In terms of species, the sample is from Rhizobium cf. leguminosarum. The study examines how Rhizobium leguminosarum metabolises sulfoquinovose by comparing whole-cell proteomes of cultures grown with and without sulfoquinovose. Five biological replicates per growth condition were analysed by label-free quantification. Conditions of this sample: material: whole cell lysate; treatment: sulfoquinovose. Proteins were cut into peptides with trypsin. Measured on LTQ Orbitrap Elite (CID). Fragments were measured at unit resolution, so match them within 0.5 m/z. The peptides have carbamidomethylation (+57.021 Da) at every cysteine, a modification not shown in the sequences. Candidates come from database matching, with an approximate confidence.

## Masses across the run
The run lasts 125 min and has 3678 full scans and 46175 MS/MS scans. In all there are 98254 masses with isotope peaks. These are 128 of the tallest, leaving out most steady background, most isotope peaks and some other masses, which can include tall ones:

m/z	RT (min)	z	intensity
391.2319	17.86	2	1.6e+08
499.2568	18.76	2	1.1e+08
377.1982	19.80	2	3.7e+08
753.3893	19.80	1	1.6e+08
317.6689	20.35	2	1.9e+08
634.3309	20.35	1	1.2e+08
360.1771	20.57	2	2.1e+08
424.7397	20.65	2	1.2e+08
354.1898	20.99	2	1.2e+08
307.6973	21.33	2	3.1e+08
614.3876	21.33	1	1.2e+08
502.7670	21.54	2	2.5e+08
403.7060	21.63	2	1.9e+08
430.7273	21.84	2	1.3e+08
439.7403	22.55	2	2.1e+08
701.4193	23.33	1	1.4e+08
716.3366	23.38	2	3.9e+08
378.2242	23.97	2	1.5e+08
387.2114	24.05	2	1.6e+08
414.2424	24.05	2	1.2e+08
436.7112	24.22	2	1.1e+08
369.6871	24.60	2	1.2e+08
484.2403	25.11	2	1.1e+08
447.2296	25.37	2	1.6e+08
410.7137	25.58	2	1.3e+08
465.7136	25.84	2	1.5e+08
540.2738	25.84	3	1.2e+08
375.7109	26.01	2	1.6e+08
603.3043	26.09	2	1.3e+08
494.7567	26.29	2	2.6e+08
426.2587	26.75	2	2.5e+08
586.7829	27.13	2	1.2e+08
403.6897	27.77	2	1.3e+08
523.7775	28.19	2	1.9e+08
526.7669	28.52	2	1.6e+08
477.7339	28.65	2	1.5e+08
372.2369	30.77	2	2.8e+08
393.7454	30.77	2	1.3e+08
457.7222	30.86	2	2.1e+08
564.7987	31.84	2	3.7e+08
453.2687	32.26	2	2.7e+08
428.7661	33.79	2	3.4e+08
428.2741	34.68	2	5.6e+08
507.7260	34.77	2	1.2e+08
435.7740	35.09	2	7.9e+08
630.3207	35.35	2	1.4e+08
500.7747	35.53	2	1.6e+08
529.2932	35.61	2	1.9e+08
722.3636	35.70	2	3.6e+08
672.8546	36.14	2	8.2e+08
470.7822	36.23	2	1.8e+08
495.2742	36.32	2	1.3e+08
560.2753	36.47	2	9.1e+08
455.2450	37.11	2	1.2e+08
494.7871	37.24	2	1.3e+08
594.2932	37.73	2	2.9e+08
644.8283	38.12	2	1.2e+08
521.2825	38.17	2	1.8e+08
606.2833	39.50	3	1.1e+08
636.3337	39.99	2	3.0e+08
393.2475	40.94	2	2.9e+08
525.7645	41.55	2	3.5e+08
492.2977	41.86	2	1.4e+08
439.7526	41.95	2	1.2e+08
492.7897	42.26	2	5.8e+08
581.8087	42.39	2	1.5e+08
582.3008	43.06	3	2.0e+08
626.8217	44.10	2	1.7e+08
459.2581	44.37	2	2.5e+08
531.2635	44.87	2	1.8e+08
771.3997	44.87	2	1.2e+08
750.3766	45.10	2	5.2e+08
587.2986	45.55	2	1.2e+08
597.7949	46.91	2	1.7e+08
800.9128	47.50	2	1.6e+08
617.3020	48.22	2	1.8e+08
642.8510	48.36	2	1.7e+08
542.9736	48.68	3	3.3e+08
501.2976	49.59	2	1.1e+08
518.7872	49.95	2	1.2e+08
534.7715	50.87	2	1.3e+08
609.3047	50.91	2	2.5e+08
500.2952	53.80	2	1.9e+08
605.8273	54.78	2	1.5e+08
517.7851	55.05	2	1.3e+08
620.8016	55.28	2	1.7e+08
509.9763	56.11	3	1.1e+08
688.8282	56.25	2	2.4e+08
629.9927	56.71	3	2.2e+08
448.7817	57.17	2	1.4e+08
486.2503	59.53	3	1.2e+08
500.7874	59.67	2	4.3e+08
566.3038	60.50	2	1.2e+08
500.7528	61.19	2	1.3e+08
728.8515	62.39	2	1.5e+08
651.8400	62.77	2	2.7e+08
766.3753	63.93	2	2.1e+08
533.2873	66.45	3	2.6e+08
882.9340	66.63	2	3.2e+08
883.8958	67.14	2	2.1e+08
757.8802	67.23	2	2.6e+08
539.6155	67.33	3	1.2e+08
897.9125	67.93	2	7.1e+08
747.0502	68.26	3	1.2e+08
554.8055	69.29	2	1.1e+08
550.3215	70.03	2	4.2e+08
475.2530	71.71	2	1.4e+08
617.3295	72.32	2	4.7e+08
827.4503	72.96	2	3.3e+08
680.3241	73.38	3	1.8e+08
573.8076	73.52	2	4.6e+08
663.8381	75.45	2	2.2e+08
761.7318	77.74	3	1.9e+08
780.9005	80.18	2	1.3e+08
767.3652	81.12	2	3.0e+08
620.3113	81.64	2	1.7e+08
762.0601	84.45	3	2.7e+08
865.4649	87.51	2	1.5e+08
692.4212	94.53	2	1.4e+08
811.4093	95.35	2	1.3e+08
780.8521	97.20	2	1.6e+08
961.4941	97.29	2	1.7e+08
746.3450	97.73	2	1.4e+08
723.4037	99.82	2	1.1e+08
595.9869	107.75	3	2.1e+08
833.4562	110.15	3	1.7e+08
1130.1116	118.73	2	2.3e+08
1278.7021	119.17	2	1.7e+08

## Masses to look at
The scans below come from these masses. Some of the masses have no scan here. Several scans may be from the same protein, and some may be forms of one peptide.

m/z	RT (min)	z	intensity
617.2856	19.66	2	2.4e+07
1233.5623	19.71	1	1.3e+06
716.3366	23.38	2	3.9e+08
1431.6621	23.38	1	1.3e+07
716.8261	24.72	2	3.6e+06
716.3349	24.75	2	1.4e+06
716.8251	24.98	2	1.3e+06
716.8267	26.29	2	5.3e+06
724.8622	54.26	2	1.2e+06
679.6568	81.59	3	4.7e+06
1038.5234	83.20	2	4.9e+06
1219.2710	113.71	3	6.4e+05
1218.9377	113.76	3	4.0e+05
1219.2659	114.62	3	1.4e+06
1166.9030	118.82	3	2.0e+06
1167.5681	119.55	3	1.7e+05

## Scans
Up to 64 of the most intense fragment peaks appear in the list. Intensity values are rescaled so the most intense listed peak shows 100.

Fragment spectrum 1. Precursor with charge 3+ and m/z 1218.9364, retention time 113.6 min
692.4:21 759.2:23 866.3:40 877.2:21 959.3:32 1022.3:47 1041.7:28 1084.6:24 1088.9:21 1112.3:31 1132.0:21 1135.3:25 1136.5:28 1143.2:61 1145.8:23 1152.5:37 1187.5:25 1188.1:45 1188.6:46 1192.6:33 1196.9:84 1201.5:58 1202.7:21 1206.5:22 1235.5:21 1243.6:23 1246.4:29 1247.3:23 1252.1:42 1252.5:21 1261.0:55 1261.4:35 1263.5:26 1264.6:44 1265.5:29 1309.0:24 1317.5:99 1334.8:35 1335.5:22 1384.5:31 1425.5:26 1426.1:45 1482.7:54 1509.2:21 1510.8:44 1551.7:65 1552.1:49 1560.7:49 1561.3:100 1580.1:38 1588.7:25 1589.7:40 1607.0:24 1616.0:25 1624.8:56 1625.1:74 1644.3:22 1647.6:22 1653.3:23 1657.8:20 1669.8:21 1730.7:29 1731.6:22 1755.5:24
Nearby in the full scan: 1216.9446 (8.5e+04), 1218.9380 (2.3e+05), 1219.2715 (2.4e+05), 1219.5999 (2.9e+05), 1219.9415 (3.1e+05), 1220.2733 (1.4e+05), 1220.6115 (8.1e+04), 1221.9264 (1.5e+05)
ID: RNDPNLSDTNDIYLVATFGTLAGALDTNGVGAGGFK
Conf.: 90%
Protein: Uncharacterized protein (ELH90_35440, A0A7M3DJZ0, Rhizobium leguminosarum)
Annotation:
mz,ion
692.4,y(8)
1022.3,y(11)
1206.5,y(13)
1263.5,y(14)
1334.8,y(15)
877.2,y(19)^2
1264.6,y(26)^2
1730.7,b(15)
866.3,b(15)^2
1196.9,b(22)^2
1261.0,b(24)^2
1317.5,b(25)^2
1425.5,b(27)^2
1482.7,b(28)^2
1510.8,b(29)^2
1560.7,b(30)^2
1624.8,b(32)^2
1653.3,b(33)^2
1588.7,b(31)^2 or y(18)-17
1731.6,b(15) M+1

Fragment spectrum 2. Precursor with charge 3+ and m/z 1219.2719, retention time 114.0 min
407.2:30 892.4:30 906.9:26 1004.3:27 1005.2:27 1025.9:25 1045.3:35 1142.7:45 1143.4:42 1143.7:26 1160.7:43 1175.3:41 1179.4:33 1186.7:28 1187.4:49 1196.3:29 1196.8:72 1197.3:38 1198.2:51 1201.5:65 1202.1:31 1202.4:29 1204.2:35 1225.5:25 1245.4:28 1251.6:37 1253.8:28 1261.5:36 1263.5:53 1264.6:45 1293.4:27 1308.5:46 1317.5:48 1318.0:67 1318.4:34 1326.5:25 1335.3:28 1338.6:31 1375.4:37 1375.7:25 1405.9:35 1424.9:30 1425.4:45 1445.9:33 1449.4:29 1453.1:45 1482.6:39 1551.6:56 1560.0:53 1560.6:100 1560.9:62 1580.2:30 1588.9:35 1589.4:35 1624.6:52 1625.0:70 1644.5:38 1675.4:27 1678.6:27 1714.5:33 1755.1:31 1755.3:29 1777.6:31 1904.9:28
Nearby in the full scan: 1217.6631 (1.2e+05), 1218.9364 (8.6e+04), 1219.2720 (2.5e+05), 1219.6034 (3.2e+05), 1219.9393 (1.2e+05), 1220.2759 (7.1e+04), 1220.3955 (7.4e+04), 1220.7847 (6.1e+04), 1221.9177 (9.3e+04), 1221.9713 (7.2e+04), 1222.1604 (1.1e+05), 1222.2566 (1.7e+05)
ID: RNDPNLSDTNDIYLVATFGTLAGALDTN(deam)GVGAGGFK
Conf.: 45%
Not ruled out: RNDPNLSDTNDIYLVATFGTLAGALDTNGVGAGGFK as its M+1 isotope (10%); RN(deam)DPNLSDTNDIYLVATFGTLAGALDTNGVGAGGFK (10%); RNDPNLSDTN(deam)DIYLVATFGTLAGALDTNGVGAGGFK (10%)
Protein: Uncharacterized protein (ELH90_35440, A0A7M3DJZ0, Rhizobium leguminosarum), if the peptide is right
Annotation, assuming the first:
mz,ion
1025.9,b(18)^2
1196.8,b(22)^2
1317.5,b(25)^2
1425.4,b(27)^2
1482.6,b(28)^2
1560.6,b(30)^2
1589.4,b(31)^2
1625.0,b(32)^2
1755.3,b(35)^2
1004.3,y(22)-18^2
1580.2,b(31)-18^2
1225.5,b(23)^2 or b(11)-17

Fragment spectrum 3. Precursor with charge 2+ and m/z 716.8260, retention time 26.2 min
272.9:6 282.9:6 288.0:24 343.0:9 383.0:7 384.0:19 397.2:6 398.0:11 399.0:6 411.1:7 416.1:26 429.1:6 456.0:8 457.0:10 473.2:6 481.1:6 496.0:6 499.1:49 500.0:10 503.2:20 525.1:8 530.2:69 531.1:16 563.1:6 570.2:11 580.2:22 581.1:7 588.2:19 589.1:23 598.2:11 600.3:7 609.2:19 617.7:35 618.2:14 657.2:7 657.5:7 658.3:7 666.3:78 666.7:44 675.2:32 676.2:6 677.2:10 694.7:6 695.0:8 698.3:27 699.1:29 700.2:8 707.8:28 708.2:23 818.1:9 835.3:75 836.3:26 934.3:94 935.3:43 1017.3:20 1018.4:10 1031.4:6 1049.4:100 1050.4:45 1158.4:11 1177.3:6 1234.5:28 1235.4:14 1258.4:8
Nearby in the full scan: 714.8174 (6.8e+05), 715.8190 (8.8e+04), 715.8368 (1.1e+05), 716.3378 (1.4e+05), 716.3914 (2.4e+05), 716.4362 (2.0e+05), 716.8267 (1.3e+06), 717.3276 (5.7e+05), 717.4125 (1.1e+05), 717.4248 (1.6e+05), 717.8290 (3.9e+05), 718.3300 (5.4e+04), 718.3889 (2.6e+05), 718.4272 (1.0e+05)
ID: TPGQN(deam)VCSGDQIR
Conf.: 98%
Protein: Uncharacterized protein (ELH90_35440, A0A7M3DJZ0, Rhizobium leguminosarum)
Annotation:
mz,ion
288.0,y(2)
416.1,y(3)
531.1,y(4)
588.2,y(5)
675.2,y(6)
835.3,y(7)
934.3,y(8)
1049.4,y(9)
525.1,y(9)^2
1177.3,y(10)
589.1,y(10)^2
1234.5,y(11)
617.7,y(11)^2
666.3,y(12)^2
384.0,b(4)
499.1,b(5)
598.2,b(6)
1017.3,b(10)
1258.4,b(12)
657.2,y(6)-18
658.3,y(6)-17
1031.4,y(9)-18
481.1,b(5)-18
570.2,y(5)-18 or a(6)
580.2,b(6)-18 or y(10)-18^2
707.8,precursor-18^2
500.0,b(5) M+1
676.2,y(6) M+1
836.3,y(7) M+1
935.3,y(8) M+1
1018.4,b(10) M+1
1050.4,y(9) M+1
1235.4,y(11) M+1

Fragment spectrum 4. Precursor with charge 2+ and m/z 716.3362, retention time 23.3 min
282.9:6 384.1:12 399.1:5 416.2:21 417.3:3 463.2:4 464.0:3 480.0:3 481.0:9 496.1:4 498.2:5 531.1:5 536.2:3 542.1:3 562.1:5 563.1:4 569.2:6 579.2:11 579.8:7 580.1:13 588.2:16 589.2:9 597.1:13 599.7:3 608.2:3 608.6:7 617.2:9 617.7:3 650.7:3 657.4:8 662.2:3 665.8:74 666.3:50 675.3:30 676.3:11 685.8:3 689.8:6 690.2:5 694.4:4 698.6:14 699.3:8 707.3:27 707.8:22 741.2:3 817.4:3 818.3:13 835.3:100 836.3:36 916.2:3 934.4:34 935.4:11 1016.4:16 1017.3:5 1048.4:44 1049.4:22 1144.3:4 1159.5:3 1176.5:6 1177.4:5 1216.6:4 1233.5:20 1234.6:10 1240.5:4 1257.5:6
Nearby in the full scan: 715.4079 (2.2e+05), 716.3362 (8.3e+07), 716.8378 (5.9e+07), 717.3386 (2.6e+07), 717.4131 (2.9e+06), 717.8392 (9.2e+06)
Compared with scan 3, the neutral mass is about 0.98 Da lighter. Shared peaks include scan 3's y(3), y(4), y(5), y(6), y(7), y(8), y(11)^2 and y(12)^2.
ID: TPGQNVCSGDQIR
Conf.: 99%
Protein: Uncharacterized protein (ELH90_35440, A0A7M3DJZ0, Rhizobium leguminosarum)
Annotation:
mz,ion
416.2,y(3)
531.1,y(4)
588.2,y(5)
675.3,y(6)
835.3,y(7)
934.4,y(8)
1048.4,y(9)
1176.5,y(10)
1233.5,y(11)
617.2,y(11)^2
665.8,y(12)^2
384.1,b(4)
498.2,b(5)
597.1,b(6)
1016.4,b(10)
1144.3,b(11)
1257.5,b(12)
399.1,y(3)-17
817.4,y(7)-18
818.3,y(7)-17
1159.5,y(10)-17
481.0,b(5)-17
579.2,b(6)-18
1240.5,b(12)-17
569.2,a(6)
707.3,precursor-18^2
417.3,y(3) M+1
676.3,y(6) M+1
836.3,y(7) M+1
935.4,y(8) M+1
1017.3,b(10) M+1
1049.4,y(9) M+1
1177.4,y(10) M+1
1234.6,y(11) M+1

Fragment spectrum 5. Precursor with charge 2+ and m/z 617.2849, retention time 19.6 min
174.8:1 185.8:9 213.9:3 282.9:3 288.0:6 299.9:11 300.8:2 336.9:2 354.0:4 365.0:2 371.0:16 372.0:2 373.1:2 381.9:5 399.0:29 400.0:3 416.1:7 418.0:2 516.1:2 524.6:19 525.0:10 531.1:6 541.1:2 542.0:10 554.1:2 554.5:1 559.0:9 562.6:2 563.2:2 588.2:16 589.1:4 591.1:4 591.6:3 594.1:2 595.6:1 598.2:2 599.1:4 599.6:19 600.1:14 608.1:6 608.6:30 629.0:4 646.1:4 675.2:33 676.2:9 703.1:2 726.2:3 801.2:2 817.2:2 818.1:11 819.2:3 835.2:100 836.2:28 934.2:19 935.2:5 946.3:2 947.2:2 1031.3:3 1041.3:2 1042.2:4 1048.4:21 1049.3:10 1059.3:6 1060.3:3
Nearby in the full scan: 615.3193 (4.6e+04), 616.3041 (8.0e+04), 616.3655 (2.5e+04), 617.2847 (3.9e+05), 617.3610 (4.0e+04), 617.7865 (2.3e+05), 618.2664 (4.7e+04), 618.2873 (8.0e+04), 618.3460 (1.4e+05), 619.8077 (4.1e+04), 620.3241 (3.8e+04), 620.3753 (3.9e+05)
Relative to scan 4, the neutral mass is about 198.10 Da lighter. Recurring here: scan 4's y(3), y(4), y(5), y(6), y(7), y(8) and y(9). Moved by the same mass: scan 4's b(4) to 185.8 (b(2) here), b(5) to 299.9 (b(3) here), b(6) to 399.0 (b(4) here), b(10) to 818.1 (b(8) here), b(11) to 946.3 (b(9) here).
ID: GQNVCSGDQIR
Conf.: 99%
Protein: Uncharacterized protein (ELH90_35440, A0A7M3DJZ0, Rhizobium leguminosarum)
Annotation:
mz,ion
288.0,y(2)
416.1,y(3)
531.1,y(4)
588.2,y(5)
675.2,y(6)
835.2,y(7)
418.0,y(7)^2
934.2,y(8)
1048.4,y(9)
524.6,y(9)^2
185.8,b(2)
299.9,b(3)
399.0,b(4)
559.0,b(5)
646.1,b(6)
703.1,b(7)
818.1,b(8)
946.3,b(9)
1059.3,b(10)
817.2,y(7)-18
282.9,b(3)-17
381.9,b(4)-17
541.1,b(5)-18
542.0,b(5)-17
629.0,b(6)-17
801.2,b(8)-17
1041.3,b(10)-18
1042.2,b(10)-17
371.0,a(4)
608.6,precursor-18^2
400.0,b(4) M+1
589.1,y(5) M+1
676.2,y(6) M+1
819.2,b(8) M+1
836.2,y(7) M+1
935.2,y(8) M+1
1049.3,y(9) M+1
1060.3,b(10) M+1

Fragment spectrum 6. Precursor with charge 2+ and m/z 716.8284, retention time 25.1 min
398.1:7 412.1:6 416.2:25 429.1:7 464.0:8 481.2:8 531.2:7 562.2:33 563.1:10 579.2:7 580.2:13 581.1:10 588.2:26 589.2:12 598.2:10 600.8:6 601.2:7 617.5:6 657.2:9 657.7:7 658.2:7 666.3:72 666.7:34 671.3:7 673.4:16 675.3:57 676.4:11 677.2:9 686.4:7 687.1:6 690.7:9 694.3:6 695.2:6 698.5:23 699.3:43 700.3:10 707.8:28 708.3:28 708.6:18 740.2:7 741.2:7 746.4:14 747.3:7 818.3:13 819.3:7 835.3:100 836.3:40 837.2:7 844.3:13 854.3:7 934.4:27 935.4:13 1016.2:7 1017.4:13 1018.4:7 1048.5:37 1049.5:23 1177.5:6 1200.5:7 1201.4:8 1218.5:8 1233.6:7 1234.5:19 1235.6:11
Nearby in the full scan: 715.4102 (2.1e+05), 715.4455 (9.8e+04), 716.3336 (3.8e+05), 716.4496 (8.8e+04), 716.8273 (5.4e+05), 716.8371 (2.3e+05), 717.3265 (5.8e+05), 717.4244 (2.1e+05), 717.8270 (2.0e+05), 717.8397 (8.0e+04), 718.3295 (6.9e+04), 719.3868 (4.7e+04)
The same precursor as scan 3. Recurring here: scan 3's y(5), y(6), y(7), y(8), y(9), y(10), y(11) and y(12)^2.
ID: TPGQN(deam)VCSGDQIR
Conf.: 70%
Not ruled out: TPGQ(deam)NVCSGDQIR (25%)
Protein: Uncharacterized protein (ELH90_35440, A0A7M3DJZ0, Rhizobium leguminosarum)
Annotation, assuming the first:
mz,ion
416.2,y(3)
531.2,y(4)
588.2,y(5)
675.3,y(6)
835.3,y(7)
934.4,y(8)
1049.5,y(9)
1177.5,y(10)
1234.5,y(11)
666.3,y(12)^2
598.2,b(6)
1017.4,b(10)
818.3,y(7)-17
481.2,b(5)-18
740.2,b(7)-18
580.2,b(6)-18 or y(10)-18^2
707.8,precursor-18^2
589.2,y(5) M+1
676.4,y(6) M+1
819.3,y(7)-17 M+1
836.3,y(7) M+1
935.4,y(8) M+1
1018.4,b(10) M+1
1235.6,y(11) M+1

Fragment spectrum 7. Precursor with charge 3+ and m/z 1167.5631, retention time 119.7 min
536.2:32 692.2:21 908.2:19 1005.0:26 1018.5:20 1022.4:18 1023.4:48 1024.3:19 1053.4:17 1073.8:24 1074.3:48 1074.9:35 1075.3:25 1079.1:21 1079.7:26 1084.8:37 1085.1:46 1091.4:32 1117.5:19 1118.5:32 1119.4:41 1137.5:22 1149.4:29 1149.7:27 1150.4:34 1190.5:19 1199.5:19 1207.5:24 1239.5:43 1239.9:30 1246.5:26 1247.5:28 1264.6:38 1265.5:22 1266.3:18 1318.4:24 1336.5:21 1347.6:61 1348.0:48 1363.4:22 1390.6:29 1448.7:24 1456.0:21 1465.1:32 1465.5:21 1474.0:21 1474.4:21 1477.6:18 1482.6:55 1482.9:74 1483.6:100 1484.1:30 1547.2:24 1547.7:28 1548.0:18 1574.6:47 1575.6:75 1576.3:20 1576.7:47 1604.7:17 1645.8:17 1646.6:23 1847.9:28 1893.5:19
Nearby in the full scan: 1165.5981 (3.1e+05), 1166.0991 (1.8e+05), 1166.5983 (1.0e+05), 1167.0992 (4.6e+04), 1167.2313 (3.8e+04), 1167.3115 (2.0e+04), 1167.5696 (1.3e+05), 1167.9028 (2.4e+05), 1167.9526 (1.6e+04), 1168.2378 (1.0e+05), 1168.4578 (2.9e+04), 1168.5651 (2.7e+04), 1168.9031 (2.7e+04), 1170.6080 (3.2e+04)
ID: NDPNLSDTNDIYLVATFGTLAGALDTN(deam)GVGAGGFK as its M+1 isotope
Conf.: 90%
Protein: Uncharacterized protein (ELH90_35440, A0A7M3DJZ0, Rhizobium leguminosarum)
Annotation:
mz,ion
536.2,y(6)
692.2,y(8)
908.2,y(10)
1023.4,y(11)
1207.5,y(13)
1264.6,y(14)
1448.7,y(16)
1199.5,b(11)
1574.6,b(14)
1645.8,b(15)
1118.5,b(21)^2
1239.5,b(24)^2
1347.6,b(26)^2
1482.9,b(29)^2
1547.2,b(31)^2
1575.6,b(32)^2
1190.5,y(13)-17
1246.5,y(14)-18
1247.5,y(14)-17
1073.8,b(20)-18^2
1024.3,y(11) M+1
1265.5,y(14) M+1

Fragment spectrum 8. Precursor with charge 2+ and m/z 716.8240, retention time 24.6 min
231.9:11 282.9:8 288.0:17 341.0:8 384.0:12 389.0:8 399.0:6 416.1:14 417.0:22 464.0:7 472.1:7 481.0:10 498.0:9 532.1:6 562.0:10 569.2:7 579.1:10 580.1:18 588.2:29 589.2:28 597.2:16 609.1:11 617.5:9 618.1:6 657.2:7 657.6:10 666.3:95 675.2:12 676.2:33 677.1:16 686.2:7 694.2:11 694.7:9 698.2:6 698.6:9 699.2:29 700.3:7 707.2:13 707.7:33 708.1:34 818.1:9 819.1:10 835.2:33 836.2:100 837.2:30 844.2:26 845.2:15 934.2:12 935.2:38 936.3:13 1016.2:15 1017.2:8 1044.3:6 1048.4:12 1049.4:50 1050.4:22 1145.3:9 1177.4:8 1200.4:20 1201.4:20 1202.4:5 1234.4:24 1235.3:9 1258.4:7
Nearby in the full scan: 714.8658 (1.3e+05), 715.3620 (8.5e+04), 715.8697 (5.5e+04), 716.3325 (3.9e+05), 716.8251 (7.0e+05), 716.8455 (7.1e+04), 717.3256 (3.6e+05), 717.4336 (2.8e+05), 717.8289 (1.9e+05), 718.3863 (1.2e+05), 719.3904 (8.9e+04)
The same precursor as scan 3, but 2 min earlier. A modification may sit on another residue here, which would move the fragments between the two sites. The peaks in common include scan 3's b(4), b(12), y(2), y(9), y(10), y(11), y(11)^2 and y(12)^2.
ID: TPGQNVCSGDQ(deam)IR
Conf.: 90%
Protein: Uncharacterized protein (ELH90_35440, A0A7M3DJZ0, Rhizobium leguminosarum)
Annotation:
mz,ion
288.0,y(2)
417.0,y(3)
532.1,y(4)
589.2,y(5)
676.2,y(6)
836.2,y(7)
935.2,y(8)
1049.4,y(9)
1177.4,y(10)
1234.4,y(11)
617.5,y(11)^2
666.3,y(12)^2
384.0,b(4)
498.0,b(5)
597.2,b(6)
844.2,b(8)
1016.2,b(10)
1145.3,b(11)
1258.4,b(12)
399.0,y(3)-18
819.1,y(7)-17
657.2,y(12)-18^2
481.0,b(5)-17
579.1,b(6)-18
569.2,a(6)
580.1,b(6)-17 or y(10)-18^2
708.1,precursor-18^2
677.1,y(6) M+1
837.2,y(7) M+1
845.2,b(8) M+1
936.3,y(8) M+1
1017.2,b(10) M+1
1050.4,y(9) M+1
1235.3,y(11) M+1

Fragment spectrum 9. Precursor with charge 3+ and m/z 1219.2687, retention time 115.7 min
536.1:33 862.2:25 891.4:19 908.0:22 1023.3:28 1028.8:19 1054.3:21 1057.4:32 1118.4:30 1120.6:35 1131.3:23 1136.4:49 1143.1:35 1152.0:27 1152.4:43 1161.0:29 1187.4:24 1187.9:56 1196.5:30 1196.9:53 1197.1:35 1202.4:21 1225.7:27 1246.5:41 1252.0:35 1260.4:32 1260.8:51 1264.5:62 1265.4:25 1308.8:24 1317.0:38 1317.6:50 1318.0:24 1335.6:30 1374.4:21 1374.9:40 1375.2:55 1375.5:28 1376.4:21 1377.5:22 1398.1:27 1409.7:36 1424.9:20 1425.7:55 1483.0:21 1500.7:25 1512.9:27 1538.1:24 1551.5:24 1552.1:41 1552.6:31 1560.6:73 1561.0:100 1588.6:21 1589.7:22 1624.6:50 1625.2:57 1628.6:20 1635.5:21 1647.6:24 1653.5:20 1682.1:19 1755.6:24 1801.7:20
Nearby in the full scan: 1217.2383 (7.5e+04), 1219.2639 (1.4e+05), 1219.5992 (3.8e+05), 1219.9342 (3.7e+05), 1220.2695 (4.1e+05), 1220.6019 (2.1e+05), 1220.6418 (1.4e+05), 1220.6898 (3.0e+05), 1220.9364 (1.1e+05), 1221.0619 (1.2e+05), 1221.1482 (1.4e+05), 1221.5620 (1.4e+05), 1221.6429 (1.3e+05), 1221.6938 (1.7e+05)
Compared with scan 1, this peptide measures about 1.00 Da heavier. Recurring here: that scan's b(22)^2, b(24)^2, b(27)^2, b(28)^2, b(30)^2, b(32)^2 and b(33)^2.
ID: RNDPNLSDTNDIYLVATFGTLAGALDTN(deam)GVGAGGFK
Conf.: 80%
Protein: Uncharacterized protein (ELH90_35440, A0A7M3DJZ0, Rhizobium leguminosarum), if the peptide is right
Annotation:
mz,ion
536.1,y(6)
1023.3,y(11)
1136.4,y(12)
1264.5,y(14)
1335.6,y(15)
1801.7,b(16)
1054.3,b(19)^2
1161.0,b(21)^2
1196.9,b(22)^2
1260.8,b(24)^2
1317.0,b(25)^2
1374.9,b(26)^2
1425.7,b(27)^2
1483.0,b(28)^2
1561.0,b(30)^2
1625.2,b(32)^2
1653.5,b(33)^2
1682.1,b(34)^2
1755.6,b(35)^2
891.4,y(10)-17
1500.7,b(13)-18
1152.0,b(21)-18^2
1187.4,b(22)-18^2
1589.7,b(31)^2 or y(18)-17

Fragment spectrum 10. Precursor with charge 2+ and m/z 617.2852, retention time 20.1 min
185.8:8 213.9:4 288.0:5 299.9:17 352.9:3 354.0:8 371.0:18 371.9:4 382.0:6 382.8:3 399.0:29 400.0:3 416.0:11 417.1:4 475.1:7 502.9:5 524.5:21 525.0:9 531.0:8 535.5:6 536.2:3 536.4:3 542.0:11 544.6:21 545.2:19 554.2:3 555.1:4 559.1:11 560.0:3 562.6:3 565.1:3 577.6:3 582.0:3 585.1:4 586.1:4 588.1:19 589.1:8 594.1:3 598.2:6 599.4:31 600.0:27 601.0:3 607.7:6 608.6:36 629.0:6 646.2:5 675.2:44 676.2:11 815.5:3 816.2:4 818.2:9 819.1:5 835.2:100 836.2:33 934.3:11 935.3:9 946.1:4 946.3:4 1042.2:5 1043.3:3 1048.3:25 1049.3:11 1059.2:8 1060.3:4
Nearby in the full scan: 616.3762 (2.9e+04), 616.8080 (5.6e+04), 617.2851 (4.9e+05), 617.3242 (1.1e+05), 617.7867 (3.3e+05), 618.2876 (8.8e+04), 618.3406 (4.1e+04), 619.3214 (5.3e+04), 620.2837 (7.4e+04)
The same precursor as scan 5. Recurring here: scan 5's y(3), y(4), y(5), y(6), y(7), y(8), y(9) and y(9)^2.
ID: GQNVCSGDQIR
Conf.: 99%
Protein: Uncharacterized protein (ELH90_35440, A0A7M3DJZ0, Rhizobium leguminosarum)
Annotation:
mz,ion
288.0,y(2)
416.0,y(3)
531.0,y(4)
588.1,y(5)
675.2,y(6)
835.2,y(7)
934.3,y(8)
1048.3,y(9)
524.5,y(9)^2
185.8,b(2)
299.9,b(3)
399.0,b(4)
559.1,b(5)
646.2,b(6)
818.2,b(8)
946.3,b(9)
1059.2,b(10)
382.0,b(4)-17
542.0,b(5)-17
629.0,b(6)-17
1042.2,b(10)-17
371.0,a(4)
608.6,precursor-18^2
400.0,b(4) M+1
417.1,y(3) M+1
560.0,b(5) M+1
589.1,y(5) M+1
676.2,y(6) M+1
819.1,b(8) M+1
836.2,y(7) M+1
1043.3,b(10)-17 M+1
1049.3,y(9) M+1
1060.3,b(10) M+1

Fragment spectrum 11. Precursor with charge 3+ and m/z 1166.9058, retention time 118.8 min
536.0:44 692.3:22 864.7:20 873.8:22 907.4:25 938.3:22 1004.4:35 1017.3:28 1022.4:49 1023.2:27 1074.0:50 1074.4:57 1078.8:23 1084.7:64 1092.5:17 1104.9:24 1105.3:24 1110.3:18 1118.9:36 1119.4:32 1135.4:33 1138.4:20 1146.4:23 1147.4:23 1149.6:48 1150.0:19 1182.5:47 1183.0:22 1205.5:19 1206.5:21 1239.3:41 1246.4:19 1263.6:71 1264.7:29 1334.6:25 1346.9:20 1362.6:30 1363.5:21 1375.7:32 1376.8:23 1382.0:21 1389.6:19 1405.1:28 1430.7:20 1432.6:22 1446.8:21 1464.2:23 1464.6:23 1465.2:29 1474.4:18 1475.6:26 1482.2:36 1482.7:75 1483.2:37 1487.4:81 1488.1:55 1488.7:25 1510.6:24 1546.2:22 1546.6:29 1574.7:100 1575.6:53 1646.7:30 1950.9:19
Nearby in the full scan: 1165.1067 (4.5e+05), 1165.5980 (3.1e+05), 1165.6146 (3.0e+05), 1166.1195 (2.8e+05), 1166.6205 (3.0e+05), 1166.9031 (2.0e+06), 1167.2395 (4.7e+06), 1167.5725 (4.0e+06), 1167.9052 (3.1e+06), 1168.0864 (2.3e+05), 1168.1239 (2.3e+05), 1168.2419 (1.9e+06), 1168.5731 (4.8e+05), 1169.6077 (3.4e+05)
Compared with scan 1, the neutral mass is about 156.09 Da lighter. Shared peaks include scan 1's y(8), y(11), y(13), y(14) and y(15). Shifted by that mass, divided by the ion's charge: that scan's b(22)^2 to 1118.9 (b(21)^2 here), b(25)^2 to 1239.3 (b(24)^2 here), b(29)^2 to 1432.6 (b(28)^2 here), b(30)^2 to 1482.7 (b(29)^2 here), b(32)^2 to 1546.2 (b(31)^2 here).
ID: NDPNLSDTNDIYLVATFGTLAGALDTNGVGAGGFK
Conf.: 90%
Protein: Uncharacterized protein (ELH90_35440, A0A7M3DJZ0, Rhizobium leguminosarum)
Annotation:
mz,ion
536.0,y(6)
692.3,y(8)
907.4,y(10)
1022.4,y(11)
1135.4,y(12)
1206.5,y(13)
1263.6,y(14)
1334.6,y(15)
1362.6,b(12)
1475.6,b(13)
1950.9,b(18)
1118.9,b(21)^2
1182.5,b(23)^2
1239.3,b(24)^2
1346.9,b(26)^2
1432.6,b(28)^2
1482.7,b(29)^2
1510.6,b(30)^2
1546.2,b(31)^2
1430.7,y(16)-17
1464.2,y(30)-18^2
938.3,b(17)-18^2
1017.3,b(19)-18^2
1074.0,b(20)-18^2
1574.7,b(14) or b(32)^2
1023.2,y(11) M+1
1363.5,b(12) M+1

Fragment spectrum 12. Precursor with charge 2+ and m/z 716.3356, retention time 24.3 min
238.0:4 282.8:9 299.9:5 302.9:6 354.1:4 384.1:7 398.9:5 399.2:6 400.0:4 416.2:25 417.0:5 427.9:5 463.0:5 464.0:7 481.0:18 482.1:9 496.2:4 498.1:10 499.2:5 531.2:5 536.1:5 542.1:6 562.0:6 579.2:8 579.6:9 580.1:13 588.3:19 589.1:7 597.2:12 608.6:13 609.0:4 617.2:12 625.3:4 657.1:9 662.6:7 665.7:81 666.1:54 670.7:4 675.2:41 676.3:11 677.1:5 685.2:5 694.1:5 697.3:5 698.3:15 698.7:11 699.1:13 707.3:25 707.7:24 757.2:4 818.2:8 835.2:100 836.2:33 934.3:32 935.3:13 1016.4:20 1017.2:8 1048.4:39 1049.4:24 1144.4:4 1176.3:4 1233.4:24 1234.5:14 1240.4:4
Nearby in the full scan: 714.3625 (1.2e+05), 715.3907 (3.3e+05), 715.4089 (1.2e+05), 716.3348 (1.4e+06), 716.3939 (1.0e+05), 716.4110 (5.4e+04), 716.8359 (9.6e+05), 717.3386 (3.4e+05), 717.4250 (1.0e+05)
Same precursor as scan 4. Recurring here: scan 4's y(5), y(6), y(7), y(8), y(9), y(11), y(11)^2 and y(12)^2.
ID: TPGQNVCSGDQIR
Conf.: 99%
Protein: Uncharacterized protein (ELH90_35440, A0A7M3DJZ0, Rhizobium leguminosarum)
Annotation:
mz,ion
416.2,y(3)
531.2,y(4)
588.3,y(5)
675.2,y(6)
835.2,y(7)
934.3,y(8)
1048.4,y(9)
1233.4,y(11)
617.2,y(11)^2
665.7,y(12)^2
384.1,b(4)
498.1,b(5)
597.2,b(6)
757.2,b(7)
1016.4,b(10)
1144.4,b(11)
399.2,y(3)-17
818.2,y(7)-17
238.0,b(3)-18
481.0,b(5)-17
579.2,b(6)-18
1240.4,b(12)-17
707.3,precursor-18^2
417.0,y(3) M+1
589.1,y(5) M+1
676.3,y(6) M+1
836.2,y(7) M+1
935.3,y(8) M+1
1017.2,b(10) M+1
1049.4,y(9) M+1
1234.5,y(11) M+1

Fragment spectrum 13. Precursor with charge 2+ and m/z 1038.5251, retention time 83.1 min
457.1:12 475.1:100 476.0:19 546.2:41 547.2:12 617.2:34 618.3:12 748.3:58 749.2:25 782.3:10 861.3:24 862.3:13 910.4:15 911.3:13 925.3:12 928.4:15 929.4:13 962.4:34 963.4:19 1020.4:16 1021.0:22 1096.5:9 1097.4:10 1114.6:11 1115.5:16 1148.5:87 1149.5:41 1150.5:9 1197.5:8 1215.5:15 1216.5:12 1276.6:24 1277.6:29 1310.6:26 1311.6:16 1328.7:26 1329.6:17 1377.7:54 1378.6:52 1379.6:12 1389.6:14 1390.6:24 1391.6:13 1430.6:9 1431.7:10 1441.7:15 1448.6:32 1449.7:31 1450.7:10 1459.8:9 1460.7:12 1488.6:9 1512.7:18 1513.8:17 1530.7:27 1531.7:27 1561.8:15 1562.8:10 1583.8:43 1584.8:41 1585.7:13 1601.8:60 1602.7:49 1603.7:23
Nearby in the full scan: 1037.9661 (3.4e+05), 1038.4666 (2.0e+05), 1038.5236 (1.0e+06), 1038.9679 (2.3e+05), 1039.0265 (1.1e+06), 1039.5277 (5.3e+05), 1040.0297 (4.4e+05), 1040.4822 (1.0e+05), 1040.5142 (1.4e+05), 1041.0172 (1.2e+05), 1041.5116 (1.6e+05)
ID: LSGQELATQWTIMAAPGSSK
Conf.: 99%
Protein: Uncharacterized protein (ELH90_35440, A0A7M3DJZ0, Rhizobium leguminosarum)
Annotation:
mz,ion
475.1,y(5)
546.2,y(6)
617.2,y(7)
748.3,y(8)
861.3,y(9)
962.4,y(10)
1148.5,y(11)
1276.6,y(12)
1377.7,y(13)
1448.6,y(14)
1561.8,y(15)
928.4,b(9)
1114.6,b(10)
1215.5,b(11)
1328.7,b(12)
1530.7,b(14)
1601.8,b(15)
1430.6,y(14)-18
782.3,b(8)-18
1096.5,b(10)-18
1097.4,b(10)-17
1197.5,b(11)-18
1310.6,b(12)-18
1441.7,b(13)-18
1512.7,b(14)-18
1583.8,b(15)-18
1431.7,y(14)-17 or a(13)
476.0,y(5) M+1
547.2,y(6) M+1
618.3,y(7) M+1
749.2,y(8) M+1
862.3,y(9) M+1
963.4,y(10) M+1
1149.5,y(11) M+1
1216.5,b(11) M+1
1329.6,b(12) M+1
1378.6,y(13) M+1
1449.7,y(14) M+1
1513.8,b(14)-18 M+1
1531.7,b(14) M+1
1562.8,y(15) M+1
1584.8,b(15)-18 M+1
1602.7,b(15) M+1

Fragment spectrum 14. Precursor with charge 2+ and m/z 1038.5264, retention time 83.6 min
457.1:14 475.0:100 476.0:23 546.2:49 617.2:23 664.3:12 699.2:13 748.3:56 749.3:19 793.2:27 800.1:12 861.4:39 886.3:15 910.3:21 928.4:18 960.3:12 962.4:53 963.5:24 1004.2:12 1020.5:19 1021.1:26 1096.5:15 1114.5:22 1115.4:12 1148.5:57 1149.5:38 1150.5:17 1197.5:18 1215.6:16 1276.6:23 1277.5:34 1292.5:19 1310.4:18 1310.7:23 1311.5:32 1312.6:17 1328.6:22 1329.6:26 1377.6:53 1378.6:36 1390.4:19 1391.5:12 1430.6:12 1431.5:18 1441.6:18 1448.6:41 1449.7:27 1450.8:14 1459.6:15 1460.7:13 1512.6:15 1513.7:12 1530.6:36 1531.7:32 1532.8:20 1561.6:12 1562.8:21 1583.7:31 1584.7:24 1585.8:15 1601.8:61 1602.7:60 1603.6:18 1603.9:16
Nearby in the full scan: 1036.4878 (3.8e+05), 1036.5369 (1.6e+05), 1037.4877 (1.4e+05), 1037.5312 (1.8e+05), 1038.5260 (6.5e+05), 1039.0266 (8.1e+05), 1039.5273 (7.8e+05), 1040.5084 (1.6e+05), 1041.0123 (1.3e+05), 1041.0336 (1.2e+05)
Same precursor as scan 13. The peaks in common include that scan's y(8), y(9), y(10), y(11), y(12), y(13), y(14) and y(15).
ID: LSGQELATQWTIMAAPGSSK
Conf.: 99%
Protein: Uncharacterized protein (ELH90_35440, A0A7M3DJZ0, Rhizobium leguminosarum)
Annotation:
mz,ion
475.0,y(5)
546.2,y(6)
617.2,y(7)
748.3,y(8)
861.4,y(9)
962.4,y(10)
1148.5,y(11)
1276.6,y(12)
1377.6,y(13)
1448.6,y(14)
1561.6,y(15)
699.2,b(7)
928.4,b(9)
1114.5,b(10)
1215.6,b(11)
1328.6,b(12)
1459.6,b(13)
1530.6,b(14)
1601.8,b(15)
1430.6,y(14)-18
910.3,b(9)-18
1096.5,b(10)-18
1197.5,b(11)-18
1311.5,b(12)-17
1441.6,b(13)-18
1512.6,b(14)-18
1583.7,b(15)-18
476.0,y(5) M+1
749.3,y(8) M+1
963.5,y(10) M+1
1115.4,b(10) M+1
1149.5,y(11) M+1
1312.6,b(12)-17 M+1
1378.6,y(13) M+1
1449.7,y(14) M+1
1460.7,b(13) M+1
1513.7,b(14)-18 M+1
1531.7,b(14) M+1
1602.7,b(15) M+1

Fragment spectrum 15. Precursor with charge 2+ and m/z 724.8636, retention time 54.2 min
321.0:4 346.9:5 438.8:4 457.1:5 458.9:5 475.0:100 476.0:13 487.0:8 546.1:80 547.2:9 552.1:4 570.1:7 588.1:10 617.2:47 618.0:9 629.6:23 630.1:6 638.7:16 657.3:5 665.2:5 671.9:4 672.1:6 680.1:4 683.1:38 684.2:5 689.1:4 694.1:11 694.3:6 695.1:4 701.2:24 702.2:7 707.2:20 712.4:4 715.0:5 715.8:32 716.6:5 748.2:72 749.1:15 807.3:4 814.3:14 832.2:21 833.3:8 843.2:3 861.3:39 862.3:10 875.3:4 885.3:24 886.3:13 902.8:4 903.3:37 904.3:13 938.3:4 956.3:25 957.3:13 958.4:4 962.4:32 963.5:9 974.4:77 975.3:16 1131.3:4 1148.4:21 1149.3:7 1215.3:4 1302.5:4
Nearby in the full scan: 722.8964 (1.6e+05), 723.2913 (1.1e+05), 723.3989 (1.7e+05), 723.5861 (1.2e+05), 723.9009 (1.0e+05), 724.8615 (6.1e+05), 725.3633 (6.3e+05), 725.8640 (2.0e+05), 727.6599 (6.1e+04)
Against scan 13, this peptide measures about 627.32 Da lighter. Recurring here: scan 13's y(5), y(6), y(7), y(8), y(9), y(10) and y(11). Moved by the same mass: that scan's b(10) to 487.0 (b(4) here), b(11) to 588.1 (b(5) here), b(12) to 701.2 (b(6) here), b(14) to 903.3 (b(8) here), b(15) to 974.4 (b(9) here).
ID: ATQWTIMAAPGSSK
Conf.: 99%
Protein: Uncharacterized protein (ELH90_35440, A0A7M3DJZ0, Rhizobium leguminosarum)
Annotation:
mz,ion
321.0,y(3)
475.0,y(5)
546.1,y(6)
617.2,y(7)
748.2,y(8)
861.3,y(9)
962.4,y(10)
1148.4,y(11)
638.7,y(12)^2
689.1,y(13)^2
487.0,b(4)
588.1,b(5)
701.2,b(6)
832.2,b(7)
903.3,b(8)
974.4,b(9)
1215.3,b(12)
1302.5,b(13)
457.1,y(5)-18
843.2,y(9)-18
1131.3,y(11)-17
629.6,y(12)-18^2
570.1,b(5)-18
683.1,b(6)-18
814.3,b(7)-18
885.3,b(8)-18
956.3,b(9)-18
875.3,a(8)
715.8,precursor-18^2
476.0,y(5) M+1
547.2,y(6) M+1
618.0,y(7) M+1
702.2,b(6) M+1
749.1,y(8) M+1
833.3,b(7) M+1
862.3,y(9) M+1
904.3,b(8) M+1
963.5,y(10) M+1
975.3,b(9) M+1
1149.3,y(11) M+1

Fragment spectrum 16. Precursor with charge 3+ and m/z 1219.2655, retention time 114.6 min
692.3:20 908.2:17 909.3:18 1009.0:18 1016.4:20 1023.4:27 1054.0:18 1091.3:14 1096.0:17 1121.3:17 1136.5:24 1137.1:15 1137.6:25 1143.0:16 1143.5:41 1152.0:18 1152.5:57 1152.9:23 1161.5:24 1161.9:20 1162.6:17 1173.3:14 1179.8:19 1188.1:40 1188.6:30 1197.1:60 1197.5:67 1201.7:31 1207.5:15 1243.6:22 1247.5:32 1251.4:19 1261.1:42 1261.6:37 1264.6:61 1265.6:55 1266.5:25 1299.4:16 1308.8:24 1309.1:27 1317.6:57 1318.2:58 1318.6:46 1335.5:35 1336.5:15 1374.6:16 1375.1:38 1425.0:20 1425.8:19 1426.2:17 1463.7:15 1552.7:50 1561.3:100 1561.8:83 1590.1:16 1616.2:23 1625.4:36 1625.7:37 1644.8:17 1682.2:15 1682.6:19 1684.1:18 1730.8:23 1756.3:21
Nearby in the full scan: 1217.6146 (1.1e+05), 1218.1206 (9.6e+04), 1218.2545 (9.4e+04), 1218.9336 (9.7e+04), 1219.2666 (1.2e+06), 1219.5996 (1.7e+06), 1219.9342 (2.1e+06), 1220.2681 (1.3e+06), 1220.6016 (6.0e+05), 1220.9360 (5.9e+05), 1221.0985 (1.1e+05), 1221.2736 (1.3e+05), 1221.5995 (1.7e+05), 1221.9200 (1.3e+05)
Against scan 1, this peptide measures about 0.99 Da heavier. Recurring here: scan 1's b(15), b(24)^2 and y(8).
ID: RNDPNLSDTNDIYLVATFGTLAGALDTN(deam)GVGAGGFK
Conf.: 80%
Protein: Uncharacterized protein (ELH90_35440, A0A7M3DJZ0, Rhizobium leguminosarum), if the peptide is right
Annotation:
mz,ion
692.3,y(8)
908.2,y(10)
1023.4,y(11)
1136.5,y(12)
1207.5,y(13)
1264.6,y(14)
1335.5,y(15)
1730.8,b(15)
1054.0,b(19)^2
1161.5,b(21)^2
1261.1,b(24)^2
1375.1,b(26)^2
1682.2,b(34)^2
1016.4,b(18)-18^2
1152.0,b(21)-18^2
1265.6,y(14) M+1
1336.5,y(15) M+1

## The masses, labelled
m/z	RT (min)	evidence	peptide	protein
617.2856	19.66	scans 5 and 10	GQNVCSGDQIR	Uncharacterized protein (A0A7M3DJZ0)
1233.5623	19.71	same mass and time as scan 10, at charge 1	GQNVCSGDQIR	Uncharacterized protein (A0A7M3DJZ0)
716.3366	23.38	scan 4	TPGQNVCSGDQIR	Uncharacterized protein (A0A7M3DJZ0)
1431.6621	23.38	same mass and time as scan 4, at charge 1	TPGQNVCSGDQIR	Uncharacterized protein (A0A7M3DJZ0)
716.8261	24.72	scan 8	TPGQNVCSGDQ(deam)IR	Uncharacterized protein (A0A7M3DJZ0)
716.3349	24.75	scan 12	TPGQNVCSGDQIR	Uncharacterized protein (A0A7M3DJZ0)
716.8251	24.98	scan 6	TPGQN(deam)VCSGDQIR (site uncertain)	Uncharacterized protein (A0A7M3DJZ0)
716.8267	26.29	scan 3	TPGQN(deam)VCSGDQIR	Uncharacterized protein (A0A7M3DJZ0)
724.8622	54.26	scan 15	ATQWTIMAAPGSSK	Uncharacterized protein (A0A7M3DJZ0)
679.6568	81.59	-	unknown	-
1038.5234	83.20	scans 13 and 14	LSGQELATQWTIMAAPGSSK	Uncharacterized protein (A0A7M3DJZ0)
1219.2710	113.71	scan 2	RNDPNLSDTNDIYLVATFGTLAGALDTN(deam)GVGAGGFK (only a guess)	Uncharacterized protein (A0A7M3DJZ0), if the peptide is right
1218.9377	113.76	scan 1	RNDPNLSDTNDIYLVATFGTLAGALDTNGVGAGGFK	Uncharacterized protein (A0A7M3DJZ0)
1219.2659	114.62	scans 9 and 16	RNDPNLSDTNDIYLVATFGTLAGALDTN(deam)GVGAGGFK (uncertain)	Uncharacterized protein (A0A7M3DJZ0), if the peptide is right
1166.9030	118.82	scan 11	NDPNLSDTNDIYLVATFGTLAGALDTNGVGAGGFK	Uncharacterized protein (A0A7M3DJZ0)
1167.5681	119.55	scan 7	NDPNLSDTNDIYLVATFGTLAGALDTN(deam)GVGAGGFK as its M+1 isotope	Uncharacterized protein (A0A7M3DJZ0)

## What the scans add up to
- Scans 1, 3, 4, 5, 6, 7, 8, 10, 11, 12, 13, 14 and 15: 6 peptides of Uncharacterized protein (ELH90_35440, A0A7M3DJZ0, Rhizobium leguminosarum). These scans cover residues 48-80 and 130-165 of its 190 residues. Scans 2, 9 and 16 may belong here too.